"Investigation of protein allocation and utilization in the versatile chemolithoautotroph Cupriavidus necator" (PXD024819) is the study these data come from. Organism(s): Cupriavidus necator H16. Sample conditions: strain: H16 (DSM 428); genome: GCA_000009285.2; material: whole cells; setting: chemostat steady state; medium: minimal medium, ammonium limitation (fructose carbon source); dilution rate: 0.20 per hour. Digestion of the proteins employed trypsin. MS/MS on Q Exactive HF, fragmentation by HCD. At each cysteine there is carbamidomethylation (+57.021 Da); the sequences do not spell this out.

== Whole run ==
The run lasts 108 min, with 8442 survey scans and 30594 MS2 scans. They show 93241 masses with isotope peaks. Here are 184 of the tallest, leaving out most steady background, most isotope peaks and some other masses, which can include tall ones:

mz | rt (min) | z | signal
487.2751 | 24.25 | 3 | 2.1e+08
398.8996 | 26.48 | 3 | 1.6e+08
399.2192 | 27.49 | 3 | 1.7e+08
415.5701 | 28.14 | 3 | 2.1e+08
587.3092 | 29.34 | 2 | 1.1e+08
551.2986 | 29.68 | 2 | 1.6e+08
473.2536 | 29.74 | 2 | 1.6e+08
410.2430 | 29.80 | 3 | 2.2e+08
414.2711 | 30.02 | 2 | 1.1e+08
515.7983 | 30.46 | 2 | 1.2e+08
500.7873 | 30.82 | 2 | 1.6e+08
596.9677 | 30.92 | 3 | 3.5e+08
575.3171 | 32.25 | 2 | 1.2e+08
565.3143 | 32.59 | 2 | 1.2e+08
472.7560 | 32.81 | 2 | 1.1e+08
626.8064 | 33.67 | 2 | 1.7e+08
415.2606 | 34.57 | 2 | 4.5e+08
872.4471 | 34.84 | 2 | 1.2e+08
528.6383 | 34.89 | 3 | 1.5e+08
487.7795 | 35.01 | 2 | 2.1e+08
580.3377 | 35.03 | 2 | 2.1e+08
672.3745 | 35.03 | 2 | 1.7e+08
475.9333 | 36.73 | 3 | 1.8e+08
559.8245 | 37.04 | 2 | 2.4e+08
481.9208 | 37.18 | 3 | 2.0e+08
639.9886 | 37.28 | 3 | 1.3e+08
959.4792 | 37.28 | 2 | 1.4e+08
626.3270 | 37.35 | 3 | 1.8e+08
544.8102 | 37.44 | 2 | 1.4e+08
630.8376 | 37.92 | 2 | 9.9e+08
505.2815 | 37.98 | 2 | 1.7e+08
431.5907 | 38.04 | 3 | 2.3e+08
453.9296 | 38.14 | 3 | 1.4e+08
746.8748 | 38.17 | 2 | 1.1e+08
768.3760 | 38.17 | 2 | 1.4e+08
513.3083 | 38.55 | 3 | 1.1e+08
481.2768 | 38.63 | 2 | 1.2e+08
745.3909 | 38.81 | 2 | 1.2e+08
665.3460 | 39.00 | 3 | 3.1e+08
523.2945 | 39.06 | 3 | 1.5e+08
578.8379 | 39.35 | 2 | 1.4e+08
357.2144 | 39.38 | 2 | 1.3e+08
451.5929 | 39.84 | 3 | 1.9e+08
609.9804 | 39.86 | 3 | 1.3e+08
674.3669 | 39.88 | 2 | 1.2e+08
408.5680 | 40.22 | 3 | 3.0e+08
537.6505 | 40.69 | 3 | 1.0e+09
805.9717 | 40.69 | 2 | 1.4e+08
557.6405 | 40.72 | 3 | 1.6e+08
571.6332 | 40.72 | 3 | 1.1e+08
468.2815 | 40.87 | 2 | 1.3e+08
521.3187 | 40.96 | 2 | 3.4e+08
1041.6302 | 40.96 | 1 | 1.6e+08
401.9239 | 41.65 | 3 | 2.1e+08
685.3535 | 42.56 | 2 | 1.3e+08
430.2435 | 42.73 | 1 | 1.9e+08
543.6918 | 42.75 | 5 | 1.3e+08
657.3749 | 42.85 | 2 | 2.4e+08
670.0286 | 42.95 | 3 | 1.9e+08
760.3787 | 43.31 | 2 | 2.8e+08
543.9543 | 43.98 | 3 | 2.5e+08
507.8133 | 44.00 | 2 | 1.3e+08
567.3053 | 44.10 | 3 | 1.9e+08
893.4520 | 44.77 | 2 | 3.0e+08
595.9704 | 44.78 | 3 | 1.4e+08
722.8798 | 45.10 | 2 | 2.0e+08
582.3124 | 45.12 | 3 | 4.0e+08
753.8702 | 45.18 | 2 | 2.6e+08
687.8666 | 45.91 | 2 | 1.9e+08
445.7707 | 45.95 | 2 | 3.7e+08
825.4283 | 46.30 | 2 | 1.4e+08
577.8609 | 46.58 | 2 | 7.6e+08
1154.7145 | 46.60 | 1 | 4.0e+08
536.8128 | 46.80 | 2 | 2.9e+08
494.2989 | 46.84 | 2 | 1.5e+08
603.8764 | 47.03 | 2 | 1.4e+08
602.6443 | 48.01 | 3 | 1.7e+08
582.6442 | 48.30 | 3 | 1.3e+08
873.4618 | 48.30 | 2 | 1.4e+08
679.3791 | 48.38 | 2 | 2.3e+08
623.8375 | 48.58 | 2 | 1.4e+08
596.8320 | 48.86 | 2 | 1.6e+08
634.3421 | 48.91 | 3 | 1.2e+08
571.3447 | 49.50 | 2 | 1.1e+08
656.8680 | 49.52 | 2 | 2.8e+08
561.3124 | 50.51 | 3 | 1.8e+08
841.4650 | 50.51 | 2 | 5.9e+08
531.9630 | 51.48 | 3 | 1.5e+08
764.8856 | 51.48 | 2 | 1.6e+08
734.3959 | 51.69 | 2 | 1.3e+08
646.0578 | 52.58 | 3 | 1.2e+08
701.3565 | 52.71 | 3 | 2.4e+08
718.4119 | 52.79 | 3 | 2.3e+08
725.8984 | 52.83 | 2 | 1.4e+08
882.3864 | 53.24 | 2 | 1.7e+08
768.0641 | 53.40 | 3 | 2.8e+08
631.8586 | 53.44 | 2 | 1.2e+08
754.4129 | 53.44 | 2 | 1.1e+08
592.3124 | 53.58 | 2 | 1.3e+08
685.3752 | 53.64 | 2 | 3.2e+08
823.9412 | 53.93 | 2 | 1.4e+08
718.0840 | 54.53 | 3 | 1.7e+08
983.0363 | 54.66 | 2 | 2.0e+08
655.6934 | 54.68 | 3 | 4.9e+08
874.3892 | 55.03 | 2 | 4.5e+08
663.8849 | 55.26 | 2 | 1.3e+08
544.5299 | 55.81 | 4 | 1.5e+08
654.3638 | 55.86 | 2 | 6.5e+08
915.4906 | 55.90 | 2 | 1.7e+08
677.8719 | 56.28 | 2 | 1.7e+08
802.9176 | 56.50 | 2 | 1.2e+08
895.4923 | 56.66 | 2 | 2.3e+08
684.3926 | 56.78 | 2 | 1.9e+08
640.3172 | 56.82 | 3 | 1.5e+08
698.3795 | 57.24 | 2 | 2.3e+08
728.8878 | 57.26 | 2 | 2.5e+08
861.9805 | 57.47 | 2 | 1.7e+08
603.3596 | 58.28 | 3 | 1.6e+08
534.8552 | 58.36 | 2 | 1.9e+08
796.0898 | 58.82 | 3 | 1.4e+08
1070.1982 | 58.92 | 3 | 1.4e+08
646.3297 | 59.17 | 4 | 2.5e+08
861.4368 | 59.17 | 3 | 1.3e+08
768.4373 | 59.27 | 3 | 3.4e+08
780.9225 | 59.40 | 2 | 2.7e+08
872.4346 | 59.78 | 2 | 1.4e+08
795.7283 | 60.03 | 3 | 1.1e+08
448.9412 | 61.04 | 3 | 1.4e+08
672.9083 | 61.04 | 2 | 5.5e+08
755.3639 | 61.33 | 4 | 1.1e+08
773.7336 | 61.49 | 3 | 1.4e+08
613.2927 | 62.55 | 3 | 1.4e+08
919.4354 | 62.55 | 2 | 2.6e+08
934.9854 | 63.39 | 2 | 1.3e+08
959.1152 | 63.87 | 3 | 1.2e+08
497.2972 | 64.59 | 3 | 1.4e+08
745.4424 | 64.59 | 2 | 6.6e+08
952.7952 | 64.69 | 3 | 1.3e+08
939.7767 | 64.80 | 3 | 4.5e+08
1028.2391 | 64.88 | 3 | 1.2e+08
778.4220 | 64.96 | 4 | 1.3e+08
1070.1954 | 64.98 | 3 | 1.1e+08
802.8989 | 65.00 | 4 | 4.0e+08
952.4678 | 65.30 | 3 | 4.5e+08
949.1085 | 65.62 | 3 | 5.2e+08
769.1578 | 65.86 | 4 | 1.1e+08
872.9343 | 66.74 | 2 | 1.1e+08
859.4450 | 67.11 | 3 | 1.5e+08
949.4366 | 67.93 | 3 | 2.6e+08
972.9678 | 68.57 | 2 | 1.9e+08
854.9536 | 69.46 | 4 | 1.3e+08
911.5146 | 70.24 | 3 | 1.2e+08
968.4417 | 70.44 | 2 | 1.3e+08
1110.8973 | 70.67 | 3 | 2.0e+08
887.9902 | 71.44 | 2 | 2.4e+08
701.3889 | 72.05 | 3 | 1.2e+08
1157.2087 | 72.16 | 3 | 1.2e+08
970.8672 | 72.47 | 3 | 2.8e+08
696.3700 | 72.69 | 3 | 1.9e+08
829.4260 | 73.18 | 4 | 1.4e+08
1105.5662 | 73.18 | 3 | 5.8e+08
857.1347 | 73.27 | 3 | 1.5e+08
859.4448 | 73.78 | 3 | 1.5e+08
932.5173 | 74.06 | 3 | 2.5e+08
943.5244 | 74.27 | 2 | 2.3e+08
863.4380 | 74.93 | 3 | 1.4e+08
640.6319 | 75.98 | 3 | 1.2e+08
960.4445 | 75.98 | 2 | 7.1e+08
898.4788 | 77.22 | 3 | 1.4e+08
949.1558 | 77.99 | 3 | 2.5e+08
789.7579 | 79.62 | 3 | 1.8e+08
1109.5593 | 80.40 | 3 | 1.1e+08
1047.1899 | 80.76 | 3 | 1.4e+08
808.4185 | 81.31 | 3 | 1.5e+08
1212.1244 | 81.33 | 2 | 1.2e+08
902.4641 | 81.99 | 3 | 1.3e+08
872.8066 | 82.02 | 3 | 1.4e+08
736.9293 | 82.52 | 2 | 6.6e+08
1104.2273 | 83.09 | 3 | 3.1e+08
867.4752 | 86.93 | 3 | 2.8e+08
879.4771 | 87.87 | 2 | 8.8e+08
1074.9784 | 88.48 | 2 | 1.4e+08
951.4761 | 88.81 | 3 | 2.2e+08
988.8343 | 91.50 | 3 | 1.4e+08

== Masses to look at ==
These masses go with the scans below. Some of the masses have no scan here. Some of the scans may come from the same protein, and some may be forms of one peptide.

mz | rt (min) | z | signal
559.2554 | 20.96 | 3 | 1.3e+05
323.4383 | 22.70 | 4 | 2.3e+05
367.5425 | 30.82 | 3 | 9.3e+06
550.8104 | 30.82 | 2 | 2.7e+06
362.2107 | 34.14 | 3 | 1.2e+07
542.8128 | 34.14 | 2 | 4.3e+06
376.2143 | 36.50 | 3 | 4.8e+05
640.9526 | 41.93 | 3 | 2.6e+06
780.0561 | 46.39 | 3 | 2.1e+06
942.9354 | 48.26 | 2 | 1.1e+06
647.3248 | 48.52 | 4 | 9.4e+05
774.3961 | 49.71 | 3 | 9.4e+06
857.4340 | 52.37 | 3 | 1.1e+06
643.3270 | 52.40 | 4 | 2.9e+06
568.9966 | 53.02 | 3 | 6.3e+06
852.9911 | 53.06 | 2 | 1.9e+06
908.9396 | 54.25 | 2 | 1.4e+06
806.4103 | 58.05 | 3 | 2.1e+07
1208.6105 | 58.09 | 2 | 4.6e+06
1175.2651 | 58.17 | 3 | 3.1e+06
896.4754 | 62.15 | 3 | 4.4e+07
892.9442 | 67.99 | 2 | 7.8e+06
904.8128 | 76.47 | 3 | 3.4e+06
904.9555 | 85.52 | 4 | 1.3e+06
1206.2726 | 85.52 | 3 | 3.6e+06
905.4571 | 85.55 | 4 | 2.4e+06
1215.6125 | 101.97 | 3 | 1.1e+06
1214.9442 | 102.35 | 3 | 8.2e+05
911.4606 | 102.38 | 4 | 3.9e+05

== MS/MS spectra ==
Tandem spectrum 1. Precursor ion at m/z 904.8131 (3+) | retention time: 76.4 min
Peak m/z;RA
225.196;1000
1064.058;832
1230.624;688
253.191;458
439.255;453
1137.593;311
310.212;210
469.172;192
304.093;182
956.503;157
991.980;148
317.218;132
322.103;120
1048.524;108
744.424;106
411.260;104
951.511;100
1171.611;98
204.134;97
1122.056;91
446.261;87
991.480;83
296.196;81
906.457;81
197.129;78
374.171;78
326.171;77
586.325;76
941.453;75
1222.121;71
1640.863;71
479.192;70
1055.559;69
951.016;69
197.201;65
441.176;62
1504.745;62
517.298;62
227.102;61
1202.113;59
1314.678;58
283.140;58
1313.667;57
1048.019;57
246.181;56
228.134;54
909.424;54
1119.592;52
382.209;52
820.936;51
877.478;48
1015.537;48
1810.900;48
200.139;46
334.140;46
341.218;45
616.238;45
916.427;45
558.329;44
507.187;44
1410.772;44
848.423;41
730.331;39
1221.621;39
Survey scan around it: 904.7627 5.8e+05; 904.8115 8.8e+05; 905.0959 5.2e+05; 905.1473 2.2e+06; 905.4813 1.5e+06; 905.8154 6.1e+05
Proposed sequence: [Delta:H(2)C(2)]-ILGEFPEFLTEAQRVPDNLAELGK
Match confidence: 85%
Alternatives: other (confidence 15%)
Fragment assignments: 204.134 (y2), 317.218 (y3), 446.261 (y4), 517.298 (y5), 744.424 (y7), 956.503 (y9), 1410.772 (y13), 1640.863 (y15), 820.936 (y15++), 877.478 (y16++), 951.016 (y17++), 1015.537 (y18++), 1064.058 (y19++), 1137.593 (y20++), 1202.113 (y21++), 1230.624 (y22++), 253.191 (b2), 310.212 (b3), 439.255 (b4), 586.325 (b5), 1221.621 (y22-H2O++), 1222.121 (y22-NH3++), 225.196 (a2), 411.260 (a4), 558.329 (a5), 197.129 (int(VP)), 200.139 (int(NL-CO)), 227.102 (int(PE)), 228.134 (int(NL)), 334.140 (int(GEF)), 374.171 (int(EFP)), 951.511 (y17++ 13C)

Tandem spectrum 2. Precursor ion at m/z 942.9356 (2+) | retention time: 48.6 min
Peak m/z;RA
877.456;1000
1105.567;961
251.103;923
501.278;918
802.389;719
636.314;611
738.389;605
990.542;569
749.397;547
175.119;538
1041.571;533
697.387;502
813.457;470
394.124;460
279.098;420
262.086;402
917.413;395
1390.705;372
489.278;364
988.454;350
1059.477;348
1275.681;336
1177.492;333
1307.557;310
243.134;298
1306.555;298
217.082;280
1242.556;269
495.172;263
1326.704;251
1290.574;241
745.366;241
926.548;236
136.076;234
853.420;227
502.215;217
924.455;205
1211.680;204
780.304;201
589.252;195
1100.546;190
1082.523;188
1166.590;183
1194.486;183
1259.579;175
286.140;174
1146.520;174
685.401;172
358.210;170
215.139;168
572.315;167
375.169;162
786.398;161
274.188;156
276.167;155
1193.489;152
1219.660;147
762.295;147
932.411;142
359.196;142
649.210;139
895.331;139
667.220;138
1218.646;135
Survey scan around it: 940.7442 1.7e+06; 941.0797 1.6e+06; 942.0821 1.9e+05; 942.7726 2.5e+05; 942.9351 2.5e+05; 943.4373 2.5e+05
Proposed sequence: DYDTN[Deamidated]GLDIQIM[Oxidation]SQVR
Match confidence: 99%
Alternatives: none
Fragment assignments: 175.119 (y1), 274.188 (y2), 489.278 (y4), 636.314 (y5), 749.397 (y6), 877.456 (y7), 990.542 (y8), 1105.567 (y9), 1218.646 (y10), 1275.681 (y11), 1390.705 (y12), 279.098 (b2), 394.124 (b3), 495.172 (b4), 667.220 (b6), 780.304 (b7), 895.331 (b8), 572.315 (y5-CH4SO), 685.401 (y6-CH4SO), 813.457 (y7-CH4SO), 926.548 (y8-CH4SO), 1041.571 (y9-CH4SO), 1211.680 (y11-CH4SO), 1326.704 (y12-CH4SO), 649.210 (b6-H2O), 762.295 (b7-H2O), 251.103 (a2), 217.082 (int(DT)), 286.140 (int(N[Deamidated]GL)), 136.076 (immonium Y), 1219.660 (y10 13C)

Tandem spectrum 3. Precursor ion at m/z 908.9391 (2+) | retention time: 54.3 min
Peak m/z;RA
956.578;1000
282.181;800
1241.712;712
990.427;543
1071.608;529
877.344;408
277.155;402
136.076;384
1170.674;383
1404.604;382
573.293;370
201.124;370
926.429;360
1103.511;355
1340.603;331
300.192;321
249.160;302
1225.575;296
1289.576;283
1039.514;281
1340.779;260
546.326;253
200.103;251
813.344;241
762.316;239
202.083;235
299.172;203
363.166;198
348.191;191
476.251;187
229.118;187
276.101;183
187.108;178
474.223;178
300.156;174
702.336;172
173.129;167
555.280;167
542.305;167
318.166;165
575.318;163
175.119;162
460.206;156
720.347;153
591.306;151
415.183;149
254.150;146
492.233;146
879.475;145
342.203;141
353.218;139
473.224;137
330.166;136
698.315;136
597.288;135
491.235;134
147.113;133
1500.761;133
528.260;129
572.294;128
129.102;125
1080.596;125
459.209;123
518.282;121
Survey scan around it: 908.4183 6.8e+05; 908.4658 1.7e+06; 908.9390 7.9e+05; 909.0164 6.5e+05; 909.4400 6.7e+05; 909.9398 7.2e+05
Proposed sequence: VSLLDGEIIDSM[Oxidation]FM[Oxidation]SK
Match confidence: 99%
Alternatives: none
Fragment assignments: 147.113 (y1), 762.316 (y6), 877.344 (y7), 990.427 (y8), 1103.511 (y9), 1289.576 (y11), 1404.604 (y12), 187.108 (b2), 300.192 (b3), 129.102 (y1-H2O), 363.166 (y3-H2O), 698.315 (y6-CH4SO), 813.344 (y7-CH4SO), 926.429 (y8-CH4SO), 1039.514 (y9-CH4SO), 1225.575 (y11-CH4SO), 1340.603 (y12-CH4SO), 282.181 (b3-H2O), 300.156 (int(GEI)), 342.203 (int(LLD)), 415.183 (int(LDGE))
Another precursor seems to contribute: LYAQVAVDPSLIGGVSVK, charge 2, m/z 908.51; its peaks: 277.155 (b2), 348.191 (b3), 476.251 (b4), 546.326 (y6), 575.318 (b5), 956.578 (y10), 1071.608 (y11), 1170.674 (y12), 1241.712 (y13), 1340.779 (y14)

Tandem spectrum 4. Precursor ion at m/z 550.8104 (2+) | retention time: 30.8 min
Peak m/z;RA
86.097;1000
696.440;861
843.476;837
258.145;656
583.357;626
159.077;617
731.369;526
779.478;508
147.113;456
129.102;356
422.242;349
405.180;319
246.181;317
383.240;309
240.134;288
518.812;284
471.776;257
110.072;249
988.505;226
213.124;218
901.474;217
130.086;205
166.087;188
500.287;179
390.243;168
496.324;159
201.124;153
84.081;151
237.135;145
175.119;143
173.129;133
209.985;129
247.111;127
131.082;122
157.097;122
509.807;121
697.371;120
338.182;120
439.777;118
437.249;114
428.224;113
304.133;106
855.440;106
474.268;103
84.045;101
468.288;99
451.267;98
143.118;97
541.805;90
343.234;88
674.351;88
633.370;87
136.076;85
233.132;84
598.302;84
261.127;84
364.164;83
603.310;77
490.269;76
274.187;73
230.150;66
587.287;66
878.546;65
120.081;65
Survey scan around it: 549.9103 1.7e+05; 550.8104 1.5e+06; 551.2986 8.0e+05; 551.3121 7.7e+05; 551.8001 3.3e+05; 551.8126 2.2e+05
Proposed sequence: TGVM[Oxidation]LSLHVK
Match confidence: 99%
Alternatives: none
Fragment assignments: 147.113 (y1), 246.181 (y2), 383.240 (y3), 496.324 (y4), 583.357 (y5), 696.440 (y6), 843.476 (y7), 422.242 (y7++), 471.776 (y8++), 500.287 (y9++), 159.077 (b2), 258.145 (b3), 405.180 (b4), 855.440 (b8), 428.224 (b8++), 129.102 (y1-H2O), 130.086 (y1-NH3), 779.478 (y7-CH4SO), 390.243 (y7-CH4SO++), 878.546 (y8-CH4SO), 439.777 (y8-CH4SO++), 468.288 (y9-CH4SO++), 240.134 (b3-H2O), 587.287 (b6-H2O), 131.082 (a2), 230.150 (a3), 518.812 (precursor-CH4SO++), 541.805 (precursor-H2O++), 157.097 (int(GV)), 233.132 (int(M[Oxidation]L-CO)), 237.135 (int(HV)), 247.111 (int(VM[Oxidation])), 261.127 (int(M[Oxidation]L)), 304.133 (int(GVM[Oxidation])), 338.182 (int(SLH)), 437.249 (int(SLHV)), 451.267 (int(LSLH)), 84.081 (immonium K-NH3), 86.097 (immonium L/I), 110.072 (immonium H)
Another precursor seems to contribute: ISGLGAEAEVR, charge 2, m/z 551.30; its peaks: 175.119 (y1), 201.124 (b2), 274.187 (y2), 474.268 (y4), 603.310 (y5), 674.351 (y6), 731.369 (y7), 901.474 (y9), 988.505 (y10)

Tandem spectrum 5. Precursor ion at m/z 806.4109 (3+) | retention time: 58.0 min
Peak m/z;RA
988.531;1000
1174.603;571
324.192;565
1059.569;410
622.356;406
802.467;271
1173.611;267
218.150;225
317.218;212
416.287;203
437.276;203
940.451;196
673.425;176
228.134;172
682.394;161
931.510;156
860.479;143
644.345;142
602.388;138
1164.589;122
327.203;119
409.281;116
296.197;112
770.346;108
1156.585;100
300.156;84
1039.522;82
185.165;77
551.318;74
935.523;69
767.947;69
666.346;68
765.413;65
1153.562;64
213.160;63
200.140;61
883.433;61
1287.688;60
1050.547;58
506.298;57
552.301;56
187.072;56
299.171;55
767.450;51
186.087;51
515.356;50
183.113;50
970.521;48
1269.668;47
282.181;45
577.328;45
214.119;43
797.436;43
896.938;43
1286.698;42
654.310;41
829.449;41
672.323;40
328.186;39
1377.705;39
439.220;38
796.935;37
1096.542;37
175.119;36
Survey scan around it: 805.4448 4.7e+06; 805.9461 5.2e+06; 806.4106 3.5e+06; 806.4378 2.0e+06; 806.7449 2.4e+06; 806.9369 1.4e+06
Proposed sequence: HGALFDELGVNVNN[Deamidated]GLVNLYEK isolated at M+1
Match confidence: 90%
Alternatives: none
Fragment assignments: 439.220 (y3), 552.301 (y4), 666.346 (y5), 765.413 (y6), 935.523 (y8), 1050.547 (y9), 1164.589 (y10), 1377.705 (y12), 770.346 (b7), 883.433 (b8), 940.451 (b9), 1039.522 (b10), 1153.562 (b11), 860.479 (y7-H2O)

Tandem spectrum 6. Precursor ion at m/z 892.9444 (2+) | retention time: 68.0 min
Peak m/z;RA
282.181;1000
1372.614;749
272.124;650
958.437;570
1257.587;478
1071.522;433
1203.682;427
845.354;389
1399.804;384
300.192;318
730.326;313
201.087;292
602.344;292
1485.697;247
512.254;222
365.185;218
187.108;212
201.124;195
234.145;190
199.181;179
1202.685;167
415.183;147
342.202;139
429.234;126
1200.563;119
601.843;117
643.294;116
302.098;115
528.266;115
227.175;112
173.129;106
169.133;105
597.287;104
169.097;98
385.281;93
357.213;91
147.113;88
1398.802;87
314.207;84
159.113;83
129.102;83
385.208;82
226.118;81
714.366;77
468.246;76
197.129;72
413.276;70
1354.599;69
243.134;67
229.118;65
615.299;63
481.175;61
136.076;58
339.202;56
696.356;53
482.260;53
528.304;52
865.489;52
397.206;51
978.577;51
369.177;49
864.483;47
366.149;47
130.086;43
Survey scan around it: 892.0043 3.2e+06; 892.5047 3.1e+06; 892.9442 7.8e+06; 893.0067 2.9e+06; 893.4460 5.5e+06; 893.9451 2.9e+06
Relative to scan 3, the neutral mass is about 31.99 Da lighter. Shared peaks include that scan's b2, b3 and y1. Shifted by that mass: scan 3's y6 to 730.326, y7 to 845.354, y8 to 958.437, y9 to 1071.522, y11 to 1257.587.
Proposed sequence: VSLLDGEIIDSMFMSK
Match confidence: 99%
Alternatives: none
Fragment assignments: 147.113 (y1), 234.145 (y2), 365.185 (y3), 512.254 (y4), 643.294 (y5), 730.326 (y6), 845.354 (y7), 958.437 (y8), 1071.522 (y9), 1200.563 (y10), 1257.587 (y11), 1372.614 (y12), 1485.697 (y13), 187.108 (b2), 300.192 (b3), 413.276 (b4), 528.304 (b5), 714.366 (b7), 129.102 (y1-H2O), 130.086 (y1-NH3), 1354.599 (y12-H2O), 169.097 (b2-H2O), 282.181 (b3-H2O), 696.356 (b7-H2O), 159.113 (a2), 385.281 (a4), 173.129 (int(SL-CO)), 199.181 (int(LL-CO)), 201.124 (int(SL)), 227.175 (int(LL)), 229.118 (int(LD)), 243.134 (int(EI)), 302.098 (int(DGE)), 314.207 (int(SLL)), 342.202 (int(LLD)), 366.149 (int(SMF)), 415.183 (int(LDGE)), 429.234 (int(SLLD)), 481.175 (int(DSMF))

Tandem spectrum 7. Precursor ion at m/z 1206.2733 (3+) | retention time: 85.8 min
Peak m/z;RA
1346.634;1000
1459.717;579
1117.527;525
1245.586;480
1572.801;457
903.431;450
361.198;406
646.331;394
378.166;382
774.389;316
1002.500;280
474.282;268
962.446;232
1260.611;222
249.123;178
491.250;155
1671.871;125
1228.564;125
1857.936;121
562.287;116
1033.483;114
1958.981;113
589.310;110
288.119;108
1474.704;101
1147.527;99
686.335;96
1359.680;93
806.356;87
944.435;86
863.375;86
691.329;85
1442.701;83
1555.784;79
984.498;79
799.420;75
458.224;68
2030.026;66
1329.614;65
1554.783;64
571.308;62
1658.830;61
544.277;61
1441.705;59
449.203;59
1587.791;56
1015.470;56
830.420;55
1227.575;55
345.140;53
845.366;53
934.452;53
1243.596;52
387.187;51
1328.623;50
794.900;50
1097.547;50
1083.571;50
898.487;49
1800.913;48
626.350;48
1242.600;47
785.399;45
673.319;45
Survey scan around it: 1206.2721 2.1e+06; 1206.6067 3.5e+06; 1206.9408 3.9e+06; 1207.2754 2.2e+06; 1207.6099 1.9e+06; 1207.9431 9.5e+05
Proposed sequence: TFEIAEDGVANIVDLATGEVLLTQDVEQGDIWR
Match confidence: 99%
Alternatives: none
Fragment assignments: 361.198 (y2), 474.282 (y3), 589.310 (y4), 646.331 (y5), 774.389 (y6), 903.431 (y7), 1002.500 (y8), 1117.527 (y9), 1245.586 (y10), 1346.634 (y11), 1459.717 (y12), 1572.801 (y13), 1671.871 (y14), 1800.913 (y15), 1857.936 (y16), 1958.981 (y17), 2030.026 (y18), 249.123 (b2), 378.166 (b3), 491.250 (b4), 562.287 (b5), 691.329 (b6), 806.356 (b7), 863.375 (b8), 962.446 (b9), 1033.483 (b10), 1147.527 (b11), 1260.611 (b12), 1359.680 (b13), 1474.704 (b14), 1587.791 (b15), 1658.830 (b16), 984.498 (y8-H2O), 1227.575 (y10-H2O), 1228.564 (y10-NH3), 1328.623 (y11-H2O), 1329.614 (y11-NH3), 1441.705 (y12-H2O), 1442.701 (y12-NH3), 1554.783 (y13-H2O), 1555.784 (y13-NH3), 544.277 (b5-H2O), 673.319 (b6-H2O), 845.366 (b8-H2O), 944.435 (b9-H2O), 1015.470 (b10-H2O), 1242.600 (b12-H2O), 934.452 (a9), 288.119 (int(TGE)), 345.140 (int(TQD)), 387.187 (int(TGEV)), 458.224 (int(LTQD)), 1243.596 (b12-H2O 13C)

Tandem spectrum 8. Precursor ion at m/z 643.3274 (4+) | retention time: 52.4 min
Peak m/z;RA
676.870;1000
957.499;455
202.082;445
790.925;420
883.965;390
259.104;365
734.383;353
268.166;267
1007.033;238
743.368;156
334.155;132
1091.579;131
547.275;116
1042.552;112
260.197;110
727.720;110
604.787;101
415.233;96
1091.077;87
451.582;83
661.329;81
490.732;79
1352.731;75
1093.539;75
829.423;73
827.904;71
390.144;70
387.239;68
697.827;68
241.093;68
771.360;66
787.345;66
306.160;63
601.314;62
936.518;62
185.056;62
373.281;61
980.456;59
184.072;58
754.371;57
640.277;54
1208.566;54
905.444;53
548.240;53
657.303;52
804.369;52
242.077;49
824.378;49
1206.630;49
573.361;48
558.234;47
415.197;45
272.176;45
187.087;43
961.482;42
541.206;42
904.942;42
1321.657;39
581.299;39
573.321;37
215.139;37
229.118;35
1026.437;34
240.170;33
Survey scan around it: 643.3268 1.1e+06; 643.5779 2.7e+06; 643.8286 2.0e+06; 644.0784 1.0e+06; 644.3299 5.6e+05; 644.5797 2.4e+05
Proposed sequence: NSGMPAVFWLDPYRPHEAELIK
Match confidence: 99%
Alternatives: none
Fragment assignments: 260.197 (y2), 373.281 (y3), 573.361 (y5), 936.518 (y8), 1352.731 (y11), 676.870 (y11++), 451.582 (y11+++), 734.383 (y12++), 790.925 (y13++), 883.965 (y14++), 957.499 (y15++), 1007.033 (y16++), 1042.552 (y17++), 1091.077 (y18++), 727.720 (y18+++), 202.082 (b2), 259.104 (b3), 390.144 (b4), 558.234 (b6), 657.303 (b7), 804.369 (b8), 184.072 (b2-H2O), 185.056 (b2-NH3), 241.093 (b3-H2O), 242.077 (b3-NH3), 541.206 (b6-NH3), 640.277 (b7-NH3), 787.345 (b8-NH3), 229.118 (int(LD)), 268.166 (int(PAV)), 306.160 (int(FW-CO)), 334.155 (int(FW)), 415.197 (int(WLD)), 415.233 (int(PAVF)), 601.314 (int(PAVFW)), 1091.579 (y18++ 13C)

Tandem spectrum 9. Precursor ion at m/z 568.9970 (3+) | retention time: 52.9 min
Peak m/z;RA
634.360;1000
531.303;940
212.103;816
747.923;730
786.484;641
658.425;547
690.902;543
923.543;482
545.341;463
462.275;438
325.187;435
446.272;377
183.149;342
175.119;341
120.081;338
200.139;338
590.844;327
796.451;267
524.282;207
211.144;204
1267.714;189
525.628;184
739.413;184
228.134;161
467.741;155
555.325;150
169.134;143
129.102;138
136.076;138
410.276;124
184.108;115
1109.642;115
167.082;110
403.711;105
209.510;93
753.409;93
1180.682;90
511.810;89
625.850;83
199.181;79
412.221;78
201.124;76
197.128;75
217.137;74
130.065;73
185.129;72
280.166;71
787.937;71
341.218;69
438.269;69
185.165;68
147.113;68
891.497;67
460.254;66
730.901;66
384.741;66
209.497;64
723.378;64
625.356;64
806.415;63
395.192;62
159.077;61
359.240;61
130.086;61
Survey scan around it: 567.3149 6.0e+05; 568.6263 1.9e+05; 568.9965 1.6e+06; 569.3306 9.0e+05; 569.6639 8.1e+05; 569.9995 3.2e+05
Proposed sequence: LPNISASVHQLVSAIR
Match confidence: 99%
Alternatives: none
Fragment assignments: 175.119 (y1), 359.240 (y3), 446.272 (y4), 545.341 (y5), 658.425 (y6), 786.484 (y7), 923.543 (y8), 462.275 (y8++), 511.810 (y9++), 1109.642 (y10), 555.325 (y10++), 1180.682 (y11), 590.844 (y11++), 1267.714 (y12), 634.360 (y12++), 690.902 (y13++), 747.923 (y14++), 796.451 (y15++), 531.303 (y15+++), 211.144 (b2), 325.187 (b3), 438.269 (b4), 460.254 (b9++), 524.282 (b10++), 384.741 (y7-H2O++), 625.356 (y12-H2O++), 625.850 (y12-NH3++), 739.413 (y14-NH3++), 787.937 (y15-NH3++), 183.149 (a2), 410.276 (a4), 159.077 (int(SA)), 184.108 (int(PN-CO)), 185.129 (int(AI)), 200.139 (int(NI-CO)), 201.124 (int(IS)), 212.103 (int(PN)), 228.134 (int(NI)), 341.218 (int(QLV)), 412.221 (int(PNIS))

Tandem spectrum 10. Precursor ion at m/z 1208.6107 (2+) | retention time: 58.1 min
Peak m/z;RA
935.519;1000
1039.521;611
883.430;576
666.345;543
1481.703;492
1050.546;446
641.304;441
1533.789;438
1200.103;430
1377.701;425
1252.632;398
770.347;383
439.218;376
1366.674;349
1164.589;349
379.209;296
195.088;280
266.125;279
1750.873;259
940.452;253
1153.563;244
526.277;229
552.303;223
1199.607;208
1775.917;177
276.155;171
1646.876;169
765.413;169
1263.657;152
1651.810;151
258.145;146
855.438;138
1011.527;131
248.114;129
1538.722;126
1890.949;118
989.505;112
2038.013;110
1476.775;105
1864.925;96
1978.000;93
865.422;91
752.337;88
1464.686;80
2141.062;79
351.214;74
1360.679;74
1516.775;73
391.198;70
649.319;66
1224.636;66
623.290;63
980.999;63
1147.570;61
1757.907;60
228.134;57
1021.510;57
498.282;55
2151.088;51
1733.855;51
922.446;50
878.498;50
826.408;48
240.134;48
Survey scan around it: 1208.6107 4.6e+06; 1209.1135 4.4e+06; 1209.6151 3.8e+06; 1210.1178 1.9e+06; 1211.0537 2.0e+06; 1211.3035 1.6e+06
Proposed sequence: HGALFDELGVNVNN[Deamidated]GLVNLYEK
Match confidence: 99%
Alternatives: none
Fragment assignments: 276.155 (y2), 439.218 (y3), 552.303 (y4), 666.345 (y5), 765.413 (y6), 878.498 (y7), 935.519 (y8), 1050.546 (y9), 1164.589 (y10), 1263.657 (y11), 1377.701 (y12), 1476.775 (y13), 1533.789 (y14), 1646.876 (y15), 1775.917 (y16), 1890.949 (y17), 2038.013 (y18), 2151.088 (y19), 195.088 (b2), 266.125 (b3), 379.209 (b4), 526.277 (b5), 641.304 (b6), 770.347 (b7), 883.430 (b8), 940.452 (b9), 1039.521 (b10), 1153.563 (b11), 1252.632 (b12), 1366.674 (b13), 1481.703 (b14), 1538.722 (b15), 1651.810 (b16), 826.408 (b16++), 1750.873 (b17), 1864.925 (b18), 1978.000 (b19), 989.505 (b19++), 2141.062 (b20), 258.145 (y2-H2O), 649.319 (y5-NH3), 1147.570 (y10-NH3), 1360.679 (y12-NH3), 1516.775 (y14-NH3), 1757.907 (y16-H2O), 248.114 (b3-H2O), 623.290 (b6-H2O), 752.337 (b7-H2O), 865.422 (b8-H2O), 922.446 (b9-H2O), 1021.510 (b10-H2O), 1464.686 (b14-NH3), 1733.855 (b17-NH3), 980.999 (b19-NH3++), 351.214 (a4), 498.282 (a5), 855.438 (a8), 1011.527 (a10), 1224.636 (a12), 1199.607 (precursor-H2O++), 1200.103 (precursor-NH3++), 228.134 (int(NL)), 391.198 (int(NLY))

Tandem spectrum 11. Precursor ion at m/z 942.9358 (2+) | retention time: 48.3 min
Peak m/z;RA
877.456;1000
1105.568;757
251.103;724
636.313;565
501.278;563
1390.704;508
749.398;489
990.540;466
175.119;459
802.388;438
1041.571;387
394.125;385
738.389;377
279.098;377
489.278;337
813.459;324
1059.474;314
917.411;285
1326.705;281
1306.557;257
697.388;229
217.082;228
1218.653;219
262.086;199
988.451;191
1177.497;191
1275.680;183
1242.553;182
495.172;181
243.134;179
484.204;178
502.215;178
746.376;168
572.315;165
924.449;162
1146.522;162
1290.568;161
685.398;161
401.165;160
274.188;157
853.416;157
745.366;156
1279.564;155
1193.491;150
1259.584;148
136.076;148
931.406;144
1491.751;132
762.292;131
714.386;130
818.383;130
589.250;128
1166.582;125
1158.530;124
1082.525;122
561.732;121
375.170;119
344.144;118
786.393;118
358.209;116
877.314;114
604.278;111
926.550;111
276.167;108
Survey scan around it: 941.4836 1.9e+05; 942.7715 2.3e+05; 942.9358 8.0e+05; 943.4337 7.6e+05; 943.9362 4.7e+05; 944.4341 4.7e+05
The same precursor as scan 2 and at about the same time. The peaks in common include scan 2's y5, y6, y7, y8, y9, y10, y11 and y12.
Proposed sequence: DYDTN[Deamidated]GLDIQIM[Oxidation]SQVR
Match confidence: 99%
Alternatives: none
Fragment assignments: 175.119 (y1), 274.188 (y2), 489.278 (y4), 636.313 (y5), 749.398 (y6), 877.456 (y7), 990.540 (y8), 1105.568 (y9), 1218.653 (y10), 1275.680 (y11), 1390.704 (y12), 1491.751 (y13), 746.376 (y13++), 279.098 (b2), 394.125 (b3), 495.172 (b4), 572.315 (y5-CH4SO), 685.398 (y6-CH4SO), 813.459 (y7-CH4SO), 1041.571 (y9-CH4SO), 1326.705 (y12-CH4SO), 762.292 (b7-H2O), 877.314 (b8-H2O), 251.103 (a2), 217.082 (int(DT)), 401.165 (int(N[Deamidated]GLD)), 136.076 (immonium Y)

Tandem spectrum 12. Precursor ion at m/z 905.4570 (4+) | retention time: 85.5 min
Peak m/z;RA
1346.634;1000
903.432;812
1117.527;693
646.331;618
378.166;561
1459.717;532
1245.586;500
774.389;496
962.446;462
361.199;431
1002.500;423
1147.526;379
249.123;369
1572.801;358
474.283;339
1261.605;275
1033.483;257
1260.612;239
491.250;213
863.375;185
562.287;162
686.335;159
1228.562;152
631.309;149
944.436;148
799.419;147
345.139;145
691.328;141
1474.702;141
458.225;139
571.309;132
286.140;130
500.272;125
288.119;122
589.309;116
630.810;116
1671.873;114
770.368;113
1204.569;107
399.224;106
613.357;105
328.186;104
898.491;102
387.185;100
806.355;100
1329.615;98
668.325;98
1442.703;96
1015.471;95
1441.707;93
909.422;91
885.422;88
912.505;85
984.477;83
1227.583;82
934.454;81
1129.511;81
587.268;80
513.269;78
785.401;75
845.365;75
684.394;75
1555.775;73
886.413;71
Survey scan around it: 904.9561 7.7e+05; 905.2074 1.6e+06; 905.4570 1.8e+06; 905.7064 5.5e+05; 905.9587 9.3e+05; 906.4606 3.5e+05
Proposed sequence: TFEIAEDGVANIVDLATGEVLLTQDVEQGDIWR isolated at M+2
Match confidence: 99%
Alternatives: none
Fragment assignments: 361.199 (y2), 474.283 (y3), 589.309 (y4), 646.331 (y5), 774.389 (y6), 903.432 (y7), 1002.500 (y8), 1117.527 (y9), 1245.586 (y10), 1346.634 (y11), 1459.717 (y12), 1572.801 (y13), 1671.873 (y14), 249.123 (b2), 378.166 (b3), 491.250 (b4), 562.287 (b5), 691.328 (b6), 806.355 (b7), 863.375 (b8), 962.446 (b9), 1033.483 (b10), 1147.526 (b11), 1260.612 (b12), 1474.702 (b14), 885.422 (y7-H2O), 886.413 (y7-NH3), 1227.583 (y10-H2O), 1228.562 (y10-NH3), 1329.615 (y11-NH3), 1441.707 (y12-H2O), 1442.703 (y12-NH3), 1555.775 (y13-NH3), 845.365 (b8-H2O), 944.436 (b9-H2O), 1015.471 (b10-H2O), 1129.511 (b11-H2O), 934.454 (a9), 286.140 (int(GEV)), 288.119 (int(TGE)), 328.186 (int(IVD)), 345.139 (int(TQD)), 387.185 (int(TGEV)), 399.224 (int(VDLA)), 458.225 (int(LTQD)), 1261.605 (b12 13C)

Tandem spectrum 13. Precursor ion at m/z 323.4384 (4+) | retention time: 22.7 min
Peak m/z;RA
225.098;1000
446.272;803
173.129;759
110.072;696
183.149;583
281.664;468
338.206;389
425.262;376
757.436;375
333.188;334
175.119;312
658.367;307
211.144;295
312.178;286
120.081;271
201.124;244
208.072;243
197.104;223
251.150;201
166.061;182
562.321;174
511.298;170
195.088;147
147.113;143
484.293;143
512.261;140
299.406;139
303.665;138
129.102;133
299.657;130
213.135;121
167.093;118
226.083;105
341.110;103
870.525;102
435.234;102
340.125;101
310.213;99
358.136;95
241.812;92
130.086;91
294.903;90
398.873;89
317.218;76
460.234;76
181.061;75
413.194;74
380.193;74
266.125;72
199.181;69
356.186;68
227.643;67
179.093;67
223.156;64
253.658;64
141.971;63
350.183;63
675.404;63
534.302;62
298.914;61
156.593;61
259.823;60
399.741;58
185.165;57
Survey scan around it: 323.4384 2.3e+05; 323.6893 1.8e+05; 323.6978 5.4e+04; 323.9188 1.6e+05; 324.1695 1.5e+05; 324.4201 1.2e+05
Proposed sequence: VSHPIVFGHAVK
Match confidence: 99%
Alternatives: none
Fragment assignments: 147.113 (y1), 317.218 (y3), 227.643 (y4++), 511.298 (y5), 658.367 (y6), 757.436 (y7), 870.525 (y8), 484.293 (y9++), 534.302 (b5), 129.102 (y1-H2O), 130.086 (y1-NH3), 266.125 (int(GHA)), 310.213 (int(PIV)), 413.194 (int(FGHA)), 435.234 (int(SHPI)), 110.072 (immonium H), 120.081 (immonium F)
Another precursor seems to contribute: QNDM[Oxidation]ILHLHR, charge 4, m/z 323.92; its peaks: 175.119 (y1), 312.178 (y2), 358.136 (b3), 425.262 (y3), 562.321 (y4), 675.404 (y5)

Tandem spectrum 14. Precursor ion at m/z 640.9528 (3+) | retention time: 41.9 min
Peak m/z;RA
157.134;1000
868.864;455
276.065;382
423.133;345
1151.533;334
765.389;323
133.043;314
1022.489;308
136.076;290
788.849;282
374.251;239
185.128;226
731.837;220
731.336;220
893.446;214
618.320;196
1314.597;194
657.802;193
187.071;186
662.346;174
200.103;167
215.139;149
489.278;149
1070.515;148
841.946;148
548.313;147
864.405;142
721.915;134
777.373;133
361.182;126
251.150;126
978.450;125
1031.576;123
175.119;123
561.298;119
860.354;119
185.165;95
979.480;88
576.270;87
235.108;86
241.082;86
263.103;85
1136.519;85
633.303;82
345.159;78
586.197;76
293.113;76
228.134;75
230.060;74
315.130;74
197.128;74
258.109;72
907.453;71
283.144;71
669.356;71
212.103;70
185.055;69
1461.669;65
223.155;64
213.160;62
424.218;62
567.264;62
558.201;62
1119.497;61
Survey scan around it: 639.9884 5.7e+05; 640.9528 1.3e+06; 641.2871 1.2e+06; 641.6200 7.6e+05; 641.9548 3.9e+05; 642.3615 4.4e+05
Proposed sequence: ALCDFYEEQFEDARK
Match confidence: 99%
Alternatives: none
Fragment assignments: 374.251 (y3), 489.278 (y4), 618.320 (y5), 765.389 (y6), 893.446 (y7), 1022.489 (y8), 1151.533 (y9), 576.270 (y9++), 1314.597 (y10), 657.802 (y10++), 1461.669 (y11), 731.336 (y11++), 788.849 (y12++), 868.864 (y13++), 185.128 (b2), 345.159 (b3), 567.264 (y9-H2O++), 860.354 (y13-NH3++), 157.134 (a2), 187.071 (int(DA)), 235.108 (int(DF-CO)), 258.109 (int(EQ)), 263.103 (int(DF)), 276.065 (int(CD)), 293.113 (int(YE)), 423.133 (int(CDF)), 586.197 (int(CDFY)), 133.043 (immonium C(cam)), 136.076 (immonium Y), 731.837 (y11++ 13C)

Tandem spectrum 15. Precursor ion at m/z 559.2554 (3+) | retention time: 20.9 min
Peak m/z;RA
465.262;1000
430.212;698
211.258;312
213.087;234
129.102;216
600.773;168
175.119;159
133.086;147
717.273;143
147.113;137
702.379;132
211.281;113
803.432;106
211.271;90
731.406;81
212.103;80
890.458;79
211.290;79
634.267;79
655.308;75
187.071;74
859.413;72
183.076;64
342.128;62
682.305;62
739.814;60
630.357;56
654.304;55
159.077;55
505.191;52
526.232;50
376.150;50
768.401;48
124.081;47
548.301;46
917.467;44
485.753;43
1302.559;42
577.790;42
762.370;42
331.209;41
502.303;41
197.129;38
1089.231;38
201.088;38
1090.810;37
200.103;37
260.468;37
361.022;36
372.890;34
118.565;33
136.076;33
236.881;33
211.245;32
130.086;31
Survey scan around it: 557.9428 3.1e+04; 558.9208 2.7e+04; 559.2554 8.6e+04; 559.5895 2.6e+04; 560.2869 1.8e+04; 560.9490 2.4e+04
Proposed sequence: VPDYPEDPKNDEEK isolated at M+1
Match confidence: 99%
Alternatives: none
Fragment assignments: 147.113 (y1), 634.267 (y5), 762.370 (y6), 859.413 (y7), 430.212 (y7++), 600.773 (y10++), 682.305 (y11++), 739.814 (y12++), 197.129 (b2), 129.102 (y1-H2O), 130.086 (y1-NH3), 342.128 (int(PED)), 376.150 (int(PDY)), 505.191 (int(DYPE)), 717.273 (int(PDYPED)), 136.076 (immonium Y)

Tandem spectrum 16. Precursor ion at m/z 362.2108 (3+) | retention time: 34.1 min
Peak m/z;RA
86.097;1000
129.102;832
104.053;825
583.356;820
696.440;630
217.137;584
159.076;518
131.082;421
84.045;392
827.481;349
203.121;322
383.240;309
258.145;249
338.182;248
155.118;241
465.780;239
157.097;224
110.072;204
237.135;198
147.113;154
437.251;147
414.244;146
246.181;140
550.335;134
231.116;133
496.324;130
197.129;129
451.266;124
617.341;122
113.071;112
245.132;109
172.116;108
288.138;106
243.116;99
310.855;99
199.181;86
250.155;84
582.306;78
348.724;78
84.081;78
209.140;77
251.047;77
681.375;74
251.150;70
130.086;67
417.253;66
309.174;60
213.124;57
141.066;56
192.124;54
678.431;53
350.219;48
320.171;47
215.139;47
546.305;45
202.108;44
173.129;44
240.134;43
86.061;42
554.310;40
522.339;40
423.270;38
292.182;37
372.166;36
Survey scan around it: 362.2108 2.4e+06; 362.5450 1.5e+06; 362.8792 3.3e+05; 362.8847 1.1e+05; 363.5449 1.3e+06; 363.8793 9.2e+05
Relative to scan 4, the neutral mass is about 16.00 Da lighter. Shared peaks include that scan's b2, b3, y1, y2, y3, y4, y5 and y6. Shifted by that mass, divided by the ion's charge: scan 4's y7 to 827.481, y7++ to 414.244.
Proposed sequence: TGVMLSLHVK
Match confidence: 99%
Alternatives: none
Fragment assignments: 147.113 (y1), 246.181 (y2), 383.240 (y3), 192.124 (y3++), 496.324 (y4), 583.356 (y5), 292.182 (y5++), 696.440 (y6), 348.724 (y6++), 827.481 (y7), 414.244 (y7++), 159.076 (b2), 258.145 (b3), 129.102 (y1-H2O), 130.086 (y1-NH3), 678.431 (y6-H2O), 141.066 (b2-H2O), 240.134 (b3-H2O), 131.082 (a2), 157.097 (int(GV)), 203.121 (int(VM-CO)), 209.140 (int(HV-CO)), 217.137 (int(ML-CO)), 231.116 (int(VM)), 237.135 (int(HV)), 245.132 (int(ML)), 251.150 (int(LH)), 288.138 (int(GVM)), 320.171 (int(SLH-H2O)), 338.182 (int(SLH)), 350.219 (int(LHV)), 437.251 (int(SLHV)), 451.266 (int(LSLH)), 84.081 (immonium K-NH3), 86.097 (immonium L/I), 104.053 (immonium M), 110.072 (immonium H)

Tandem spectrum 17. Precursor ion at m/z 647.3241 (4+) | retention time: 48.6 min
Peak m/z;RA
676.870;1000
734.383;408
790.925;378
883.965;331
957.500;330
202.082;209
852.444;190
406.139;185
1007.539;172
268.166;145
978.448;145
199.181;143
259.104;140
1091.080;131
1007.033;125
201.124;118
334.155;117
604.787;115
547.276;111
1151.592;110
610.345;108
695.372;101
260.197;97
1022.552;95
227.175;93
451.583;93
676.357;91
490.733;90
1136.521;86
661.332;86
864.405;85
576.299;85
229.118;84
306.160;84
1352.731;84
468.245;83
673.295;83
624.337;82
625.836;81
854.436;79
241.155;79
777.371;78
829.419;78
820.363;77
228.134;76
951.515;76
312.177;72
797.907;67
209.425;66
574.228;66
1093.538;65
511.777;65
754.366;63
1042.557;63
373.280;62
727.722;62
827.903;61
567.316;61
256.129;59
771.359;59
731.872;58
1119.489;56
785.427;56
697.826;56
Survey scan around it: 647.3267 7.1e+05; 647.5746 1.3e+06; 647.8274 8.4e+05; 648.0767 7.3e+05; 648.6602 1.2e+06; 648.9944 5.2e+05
Relative to scan 8, this peptide measures about 15.99 Da heavier. Recurring here: that scan's y12++, y13++, y14++, y15++, y16++, y17++, y18++ and y18+++. Shifted by that mass: that scan's b4 to 406.139, b6 to 574.228, b7 to 673.295, b8 to 820.363.
Proposed sequence: NSGM[Oxidation]PAVFWLDPYRPHEAELIK
Match confidence: 99%
Alternatives: none
Fragment assignments: 260.197 (y2), 373.280 (y3), 1352.731 (y11), 676.870 (y11++), 451.583 (y11+++), 734.383 (y12++), 790.925 (y13++), 883.965 (y14++), 957.500 (y15++), 1007.033 (y16++), 1042.557 (y17++), 695.372 (y17+++), 1091.080 (y18++), 727.722 (y18+++), 202.082 (b2), 259.104 (b3), 406.139 (b4), 574.228 (b6), 673.295 (b7), 820.363 (b8), 199.181 (int(LI-CO)), 201.124 (int(LD-CO)), 227.175 (int(LI)), 229.118 (int(LD)), 268.166 (int(PAV)), 306.160 (int(FW-CO)), 334.155 (int(FW)), 1007.539 (y16++ 13C)

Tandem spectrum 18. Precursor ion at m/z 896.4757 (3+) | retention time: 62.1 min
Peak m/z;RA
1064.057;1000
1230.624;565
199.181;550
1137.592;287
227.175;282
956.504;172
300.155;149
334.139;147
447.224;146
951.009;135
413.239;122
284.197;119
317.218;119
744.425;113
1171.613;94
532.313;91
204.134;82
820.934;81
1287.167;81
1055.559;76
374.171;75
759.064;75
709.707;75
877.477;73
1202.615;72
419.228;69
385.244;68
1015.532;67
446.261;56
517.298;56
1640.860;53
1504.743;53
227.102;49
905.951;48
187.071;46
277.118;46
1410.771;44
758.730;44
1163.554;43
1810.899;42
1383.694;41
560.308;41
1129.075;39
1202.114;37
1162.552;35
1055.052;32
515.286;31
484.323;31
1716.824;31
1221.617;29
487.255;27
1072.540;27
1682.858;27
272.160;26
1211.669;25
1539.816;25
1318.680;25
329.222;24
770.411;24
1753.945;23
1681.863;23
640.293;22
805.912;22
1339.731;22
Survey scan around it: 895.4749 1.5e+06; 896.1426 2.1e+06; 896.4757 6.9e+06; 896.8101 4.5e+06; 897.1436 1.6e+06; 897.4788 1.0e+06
Proposed sequence: ILGEFPEFLTEAQRVPDNLAELGK isolated at M+1
Match confidence: 99%
Alternatives: none
Fragment assignments: 204.134 (y2), 317.218 (y3), 446.261 (y4), 517.298 (y5), 744.425 (y7), 956.504 (y9), 1211.669 (y11), 1339.731 (y12), 1410.771 (y13), 1539.816 (y14), 770.411 (y14++), 1640.860 (y15), 820.934 (y15++), 1753.945 (y16), 877.477 (y16++), 951.009 (y17++), 1015.532 (y18++), 1064.057 (y19++), 1137.592 (y20++), 1202.114 (y21++), 1230.624 (y22++), 1287.167 (y23++), 227.175 (b2), 284.197 (b3), 413.239 (b4), 560.308 (b5), 1055.052 (y19-H2O++), 1129.075 (y20-NH3++), 1221.617 (y22-H2O++), 199.181 (a2), 385.244 (a4), 532.313 (a5), 187.071 (int(GE)), 227.102 (int(PE)), 277.118 (int(EF)), 300.155 (int(LGE)), 334.139 (int(GEF)), 374.171 (int(EFP)), 447.224 (int(LGEF)), 487.255 (int(PEFL)), 640.293 (int(PDNLAE)), 1055.559 (y19-H2O++ 13C), 1202.615 (y21++ 13C)

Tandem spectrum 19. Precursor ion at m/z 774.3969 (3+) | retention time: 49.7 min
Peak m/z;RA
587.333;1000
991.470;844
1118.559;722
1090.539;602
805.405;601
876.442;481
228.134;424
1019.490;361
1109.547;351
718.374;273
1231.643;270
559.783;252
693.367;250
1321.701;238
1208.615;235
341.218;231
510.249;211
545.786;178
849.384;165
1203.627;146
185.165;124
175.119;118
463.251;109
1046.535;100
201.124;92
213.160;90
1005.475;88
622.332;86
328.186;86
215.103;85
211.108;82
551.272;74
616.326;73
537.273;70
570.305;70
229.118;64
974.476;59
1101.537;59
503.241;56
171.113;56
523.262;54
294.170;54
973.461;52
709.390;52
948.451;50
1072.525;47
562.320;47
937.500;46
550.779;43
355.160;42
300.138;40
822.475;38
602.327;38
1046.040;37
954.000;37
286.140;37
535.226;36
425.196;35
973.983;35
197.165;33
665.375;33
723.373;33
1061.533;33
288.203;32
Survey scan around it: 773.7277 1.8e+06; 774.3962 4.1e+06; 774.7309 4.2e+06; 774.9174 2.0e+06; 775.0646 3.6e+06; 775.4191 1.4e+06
Proposed sequence: GISNLHAPNDVIVDASMPAMIR
Match confidence: 99%
Alternatives: none
Fragment assignments: 175.119 (y1), 288.203 (y2), 587.333 (y5), 294.170 (y5++), 718.374 (y6), 805.405 (y7), 876.442 (y8), 991.470 (y9), 1090.539 (y10), 1203.627 (y11), 171.113 (b2), 622.332 (b6), 693.367 (b7), 1019.490 (b10), 510.249 (b10++), 1118.559 (b11), 559.783 (b11++), 1231.643 (b12), 616.326 (b12++), 723.373 (b14++), 570.305 (y5-NH3), 973.461 (y9-H2O), 1072.525 (y10-H2O), 355.160 (b4-NH3), 1101.537 (b11-NH3), 550.779 (b11-H2O++), 551.272 (b11-NH3++), 665.375 (a7), 185.165 (int(VI-CO)), 201.124 (int(IS)), 213.160 (int(VI)), 215.103 (int(DV)), 286.140 (int(VDA)), 300.138 (int(MPA)), 328.186 (int(DVI))
Another precursor seems to contribute: VQLVGDDLFVTNTK, charge 2, m/z 774.92; its peaks: 228.134 (b2), 341.218 (b3), 463.251 (y4), 562.320 (y5), 709.390 (y6), 822.475 (y7), 937.500 (y8), 1109.547 (y10), 1208.615 (y11), 1321.701 (y12)

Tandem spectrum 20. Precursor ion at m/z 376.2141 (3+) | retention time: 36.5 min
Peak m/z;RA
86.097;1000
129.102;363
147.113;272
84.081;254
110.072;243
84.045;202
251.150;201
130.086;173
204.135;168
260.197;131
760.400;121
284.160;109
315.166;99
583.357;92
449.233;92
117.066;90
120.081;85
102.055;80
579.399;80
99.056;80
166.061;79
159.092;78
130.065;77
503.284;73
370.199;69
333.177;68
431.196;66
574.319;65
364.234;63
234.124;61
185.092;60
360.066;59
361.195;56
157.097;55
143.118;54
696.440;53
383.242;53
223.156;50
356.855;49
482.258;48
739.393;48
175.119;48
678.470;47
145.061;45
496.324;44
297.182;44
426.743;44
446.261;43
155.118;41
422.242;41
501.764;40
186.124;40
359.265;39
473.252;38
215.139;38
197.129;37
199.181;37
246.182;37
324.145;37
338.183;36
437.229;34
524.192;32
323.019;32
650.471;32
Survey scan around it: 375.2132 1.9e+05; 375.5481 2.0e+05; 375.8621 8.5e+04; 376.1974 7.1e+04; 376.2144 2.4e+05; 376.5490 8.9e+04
Against scan 4, this peptide measures about 26.01 Da heavier. Shared peaks include that scan's y1, y2, y3, y4, y5, y6 and y7++. Moved by the same mass: scan 4's b2 to 185.092, b3 to 284.160, b4 to 431.196.
Proposed sequence: [Delta:H(2)C(2)]-TGVM[Oxidation]LSLHVK
Match confidence: 80%
Alternatives: other (confidence 20%)
Fragment assignments: 147.113 (y1), 246.182 (y2), 383.242 (y3), 496.324 (y4), 583.357 (y5), 696.440 (y6), 422.242 (y7++), 185.092 (b2), 284.160 (b3), 431.196 (b4), 129.102 (y1-H2O), 130.086 (y1-NH3), 157.097 (a2), 338.183 (int(SLH)), 84.081 (immonium K-NH3), 86.097 (immonium L/I), 110.072 (immonium H)

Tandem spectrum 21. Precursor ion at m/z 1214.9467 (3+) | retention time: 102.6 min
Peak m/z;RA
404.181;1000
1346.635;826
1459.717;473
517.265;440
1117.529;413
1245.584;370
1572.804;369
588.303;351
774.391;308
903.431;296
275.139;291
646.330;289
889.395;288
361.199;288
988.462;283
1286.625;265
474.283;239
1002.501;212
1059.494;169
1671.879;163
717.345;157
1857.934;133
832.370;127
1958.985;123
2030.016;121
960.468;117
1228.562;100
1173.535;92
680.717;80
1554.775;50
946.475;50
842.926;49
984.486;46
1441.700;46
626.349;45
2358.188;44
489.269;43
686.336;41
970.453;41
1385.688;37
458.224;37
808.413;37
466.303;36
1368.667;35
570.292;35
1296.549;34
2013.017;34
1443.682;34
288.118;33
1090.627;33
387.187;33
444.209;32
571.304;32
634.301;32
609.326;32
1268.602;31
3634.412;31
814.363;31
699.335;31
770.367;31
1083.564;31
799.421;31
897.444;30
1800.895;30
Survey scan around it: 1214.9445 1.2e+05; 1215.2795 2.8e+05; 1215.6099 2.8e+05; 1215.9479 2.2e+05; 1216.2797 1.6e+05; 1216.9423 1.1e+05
Against scan 7, the neutral mass is about 26.02 Da heavier. The peaks in common include scan 7's y10, y11, y12, y13, y14, y16, y17 and y18. Moved by the same mass: scan 7's b2 to 275.139, b3 to 404.181, b4 to 517.265, b5 to 588.303, b6 to 717.345.
Proposed sequence: [Delta:H(2)C(2)]-TFEIAEDGVANIVDLATGEVLLTQDVEQGDIWR
Match confidence: 90%
Alternatives: none
Fragment assignments: 361.199 (y2), 474.283 (y3), 646.330 (y5), 774.391 (y6), 903.431 (y7), 1002.501 (y8), 1117.529 (y9), 1245.584 (y10), 1346.635 (y11), 1459.717 (y12), 1572.804 (y13), 1671.879 (y14), 1857.934 (y16), 1958.985 (y17), 2030.016 (y18), 275.139 (b2), 404.181 (b3), 517.265 (b4), 588.303 (b5), 717.345 (b6), 832.370 (b7), 889.395 (b8), 988.462 (b9), 1059.494 (b10), 1173.535 (b11), 1286.625 (b12), 1385.688 (b13), 571.304 (y4-H2O), 984.486 (y8-H2O), 1228.562 (y10-NH3), 1441.700 (y12-H2O), 570.292 (b5-H2O), 699.335 (b6-H2O), 814.363 (b7-H2O), 970.453 (b9-H2O), 1368.667 (b13-NH3), 489.269 (a4), 960.468 (a9), 288.118 (int(TGE)), 387.187 (int(TGEV)), 444.209 (int(TQDV)), 458.224 (int(LTQD))

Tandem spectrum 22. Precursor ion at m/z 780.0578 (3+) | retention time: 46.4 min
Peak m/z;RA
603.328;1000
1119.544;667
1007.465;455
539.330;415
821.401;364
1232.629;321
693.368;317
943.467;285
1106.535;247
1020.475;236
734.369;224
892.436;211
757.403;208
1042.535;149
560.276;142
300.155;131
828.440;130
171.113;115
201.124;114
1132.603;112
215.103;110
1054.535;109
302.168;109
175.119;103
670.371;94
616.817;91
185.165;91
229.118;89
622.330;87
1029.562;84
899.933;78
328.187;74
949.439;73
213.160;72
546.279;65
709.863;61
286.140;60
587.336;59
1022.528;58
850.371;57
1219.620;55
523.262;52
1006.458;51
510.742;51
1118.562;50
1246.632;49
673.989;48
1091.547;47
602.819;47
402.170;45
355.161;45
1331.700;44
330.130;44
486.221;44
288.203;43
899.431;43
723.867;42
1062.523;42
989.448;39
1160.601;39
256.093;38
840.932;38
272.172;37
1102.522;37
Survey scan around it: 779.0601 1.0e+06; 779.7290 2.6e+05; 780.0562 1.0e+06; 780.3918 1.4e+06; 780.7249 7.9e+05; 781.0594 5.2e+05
Against scan 19, the neutral mass is about 16.98 Da heavier. Shared peaks include scan 19's b2, b6, b7, y1 and y2.
Proposed sequence: GISNLHAPN[Deamidated]DVIVDASMPAM[Oxidation]IR
Match confidence: 95%
Alternatives: none
Fragment assignments: 175.119 (y1), 288.203 (y2), 603.328 (y5), 302.168 (y5++), 734.369 (y6), 821.401 (y7), 892.436 (y8), 1007.465 (y9), 1106.535 (y10), 1219.620 (y11), 171.113 (b2), 622.330 (b6), 693.368 (b7), 1020.475 (b10), 510.742 (b10++), 1119.544 (b11), 560.276 (b11++), 1232.629 (b12), 616.817 (b12++), 1331.700 (b13), 723.867 (b14++), 539.330 (y5-CH4SO), 670.371 (y6-CH4SO), 757.403 (y7-CH4SO), 828.440 (y8-CH4SO), 989.448 (y9-H2O), 1042.535 (y10-CH4SO), 355.161 (b4-NH3), 1102.522 (b11-NH3), 943.467 (b19-H2O++), 1091.547 (a11), 185.165 (int(VI-CO)), 201.124 (int(IS)), 213.160 (int(VI)), 215.103 (int(DV)), 286.140 (int(VDA)), 328.187 (int(DVI)), 330.130 (int(N[Deamidated]DV))

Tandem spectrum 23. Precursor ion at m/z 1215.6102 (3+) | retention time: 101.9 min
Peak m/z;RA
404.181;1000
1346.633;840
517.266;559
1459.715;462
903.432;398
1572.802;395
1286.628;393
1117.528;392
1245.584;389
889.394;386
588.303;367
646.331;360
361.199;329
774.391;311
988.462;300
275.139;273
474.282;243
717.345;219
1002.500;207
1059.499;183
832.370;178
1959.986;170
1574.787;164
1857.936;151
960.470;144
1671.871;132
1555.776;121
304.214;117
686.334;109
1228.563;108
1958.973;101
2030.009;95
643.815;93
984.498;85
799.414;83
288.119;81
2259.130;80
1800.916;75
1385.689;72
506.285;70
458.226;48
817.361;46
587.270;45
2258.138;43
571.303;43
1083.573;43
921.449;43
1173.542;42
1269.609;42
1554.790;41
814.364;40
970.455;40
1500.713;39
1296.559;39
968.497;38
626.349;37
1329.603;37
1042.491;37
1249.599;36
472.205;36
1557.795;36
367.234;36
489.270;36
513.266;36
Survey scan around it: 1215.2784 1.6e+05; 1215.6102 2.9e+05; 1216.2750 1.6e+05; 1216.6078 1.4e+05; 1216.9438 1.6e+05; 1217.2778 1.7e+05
Proposed sequence: TFEIAEDGVVNIVDLATGEVLLTQDVEQGDIWR
Match confidence: 99%
Alternatives: none
Fragment assignments: 361.199 (y2), 474.282 (y3), 646.331 (y5), 774.391 (y6), 903.432 (y7), 1002.500 (y8), 1117.528 (y9), 1245.584 (y10), 1346.633 (y11), 1459.715 (y12), 1572.802 (y13), 1671.871 (y14), 1800.916 (y15), 1857.936 (y16), 1958.973 (y17), 2030.009 (y18), 2258.138 (y20), 571.303 (y4-H2O), 984.498 (y8-H2O), 1228.563 (y10-NH3), 1329.603 (y11-NH3), 1554.790 (y13-H2O), 1555.776 (y13-NH3), 288.119 (int(TGE)), 458.226 (int(LTQD)), 472.205 (int(QDVE)), 1959.986 (y17 13C), 2259.130 (y20 13C)

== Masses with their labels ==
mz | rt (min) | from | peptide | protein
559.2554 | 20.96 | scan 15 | VPDYPEDPKNDEEK isolated at M+1 | icd2
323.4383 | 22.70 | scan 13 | VSHPIVFGHAVK | icd2
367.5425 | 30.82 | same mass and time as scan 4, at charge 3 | TGVM[Oxidation]LSLHVK | icd2
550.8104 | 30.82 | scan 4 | TGVM[Oxidation]LSLHVK | icd2
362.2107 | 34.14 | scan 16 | TGVMLSLHVK | icd2
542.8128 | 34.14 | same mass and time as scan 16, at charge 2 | TGVMLSLHVK | icd2
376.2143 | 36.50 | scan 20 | [Delta:H(2)C(2)]-TGVM[Oxidation]LSLHVK (uncertain) | icd2, if the peptide is right
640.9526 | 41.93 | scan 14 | ALCDFYEEQFEDARK | icd2
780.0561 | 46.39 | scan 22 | GISNLHAPN[Deamidated]DVIVDASMPAM[Oxidation]IR | icd2
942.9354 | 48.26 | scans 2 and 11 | DYDTN[Deamidated]GLDIQIM[Oxidation]SQVR | icd2
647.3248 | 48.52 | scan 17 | NSGM[Oxidation]PAVFWLDPYRPHEAELIK | icd2
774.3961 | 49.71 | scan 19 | GISNLHAPNDVIVDASMPAMIR | icd2
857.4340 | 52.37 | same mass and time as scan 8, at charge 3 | NSGMPAVFWLDPYRPHEAELIK | icd2
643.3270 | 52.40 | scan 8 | NSGMPAVFWLDPYRPHEAELIK | icd2
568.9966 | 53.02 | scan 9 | LPNISASVHQLVSAIR | icd2
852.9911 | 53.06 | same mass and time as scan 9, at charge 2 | LPNISASVHQLVSAIR | icd2
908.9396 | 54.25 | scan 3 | VSLLDGEIIDSM[Oxidation]FM[Oxidation]SK | icd2
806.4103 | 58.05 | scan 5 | HGALFDELGVNVNN[Deamidated]GLVNLYEK isolated at M+1 | icd2
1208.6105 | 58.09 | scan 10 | HGALFDELGVNVNN[Deamidated]GLVNLYEK | icd2
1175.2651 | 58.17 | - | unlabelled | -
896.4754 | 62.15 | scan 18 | ILGEFPEFLTEAQRVPDNLAELGK isolated at M+1 | icd2
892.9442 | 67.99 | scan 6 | VSLLDGEIIDSMFMSK | icd2
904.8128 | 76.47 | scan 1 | [Delta:H(2)C(2)]-ILGEFPEFLTEAQRVPDNLAELGK | icd2
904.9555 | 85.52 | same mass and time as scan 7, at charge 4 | TFEIAEDGVANIVDLATGEVLLTQDVEQGDIWR | icd2
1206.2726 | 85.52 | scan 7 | TFEIAEDGVANIVDLATGEVLLTQDVEQGDIWR | icd2
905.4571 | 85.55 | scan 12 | TFEIAEDGVANIVDLATGEVLLTQDVEQGDIWR isolated at M+2 | icd2
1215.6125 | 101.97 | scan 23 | TFEIAEDGVVNIVDLATGEVLLTQDVEQGDIWR | a variant or close relative of icd2
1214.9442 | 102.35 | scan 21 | [Delta:H(2)C(2)]-TFEIAEDGVANIVDLATGEVLLTQDVEQGDIWR | icd2
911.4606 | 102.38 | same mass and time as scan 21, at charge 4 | [Delta:H(2)C(2)]-TFEIAEDGVANIVDLATGEVLLTQDVEQGDIWR | icd2

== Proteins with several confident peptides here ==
- Scans 1, 2, 3, 4, 5, 6, 7, 8, 9, 10, 11, 12, 13, 14, 15, 16, 17, 18, 19, 21, 22 and 23: 13 peptides of Isocitrate dehydrogenase [NADP] (icd2, Q0JZW1) or of its close relatives. Scan 20 may belong here too.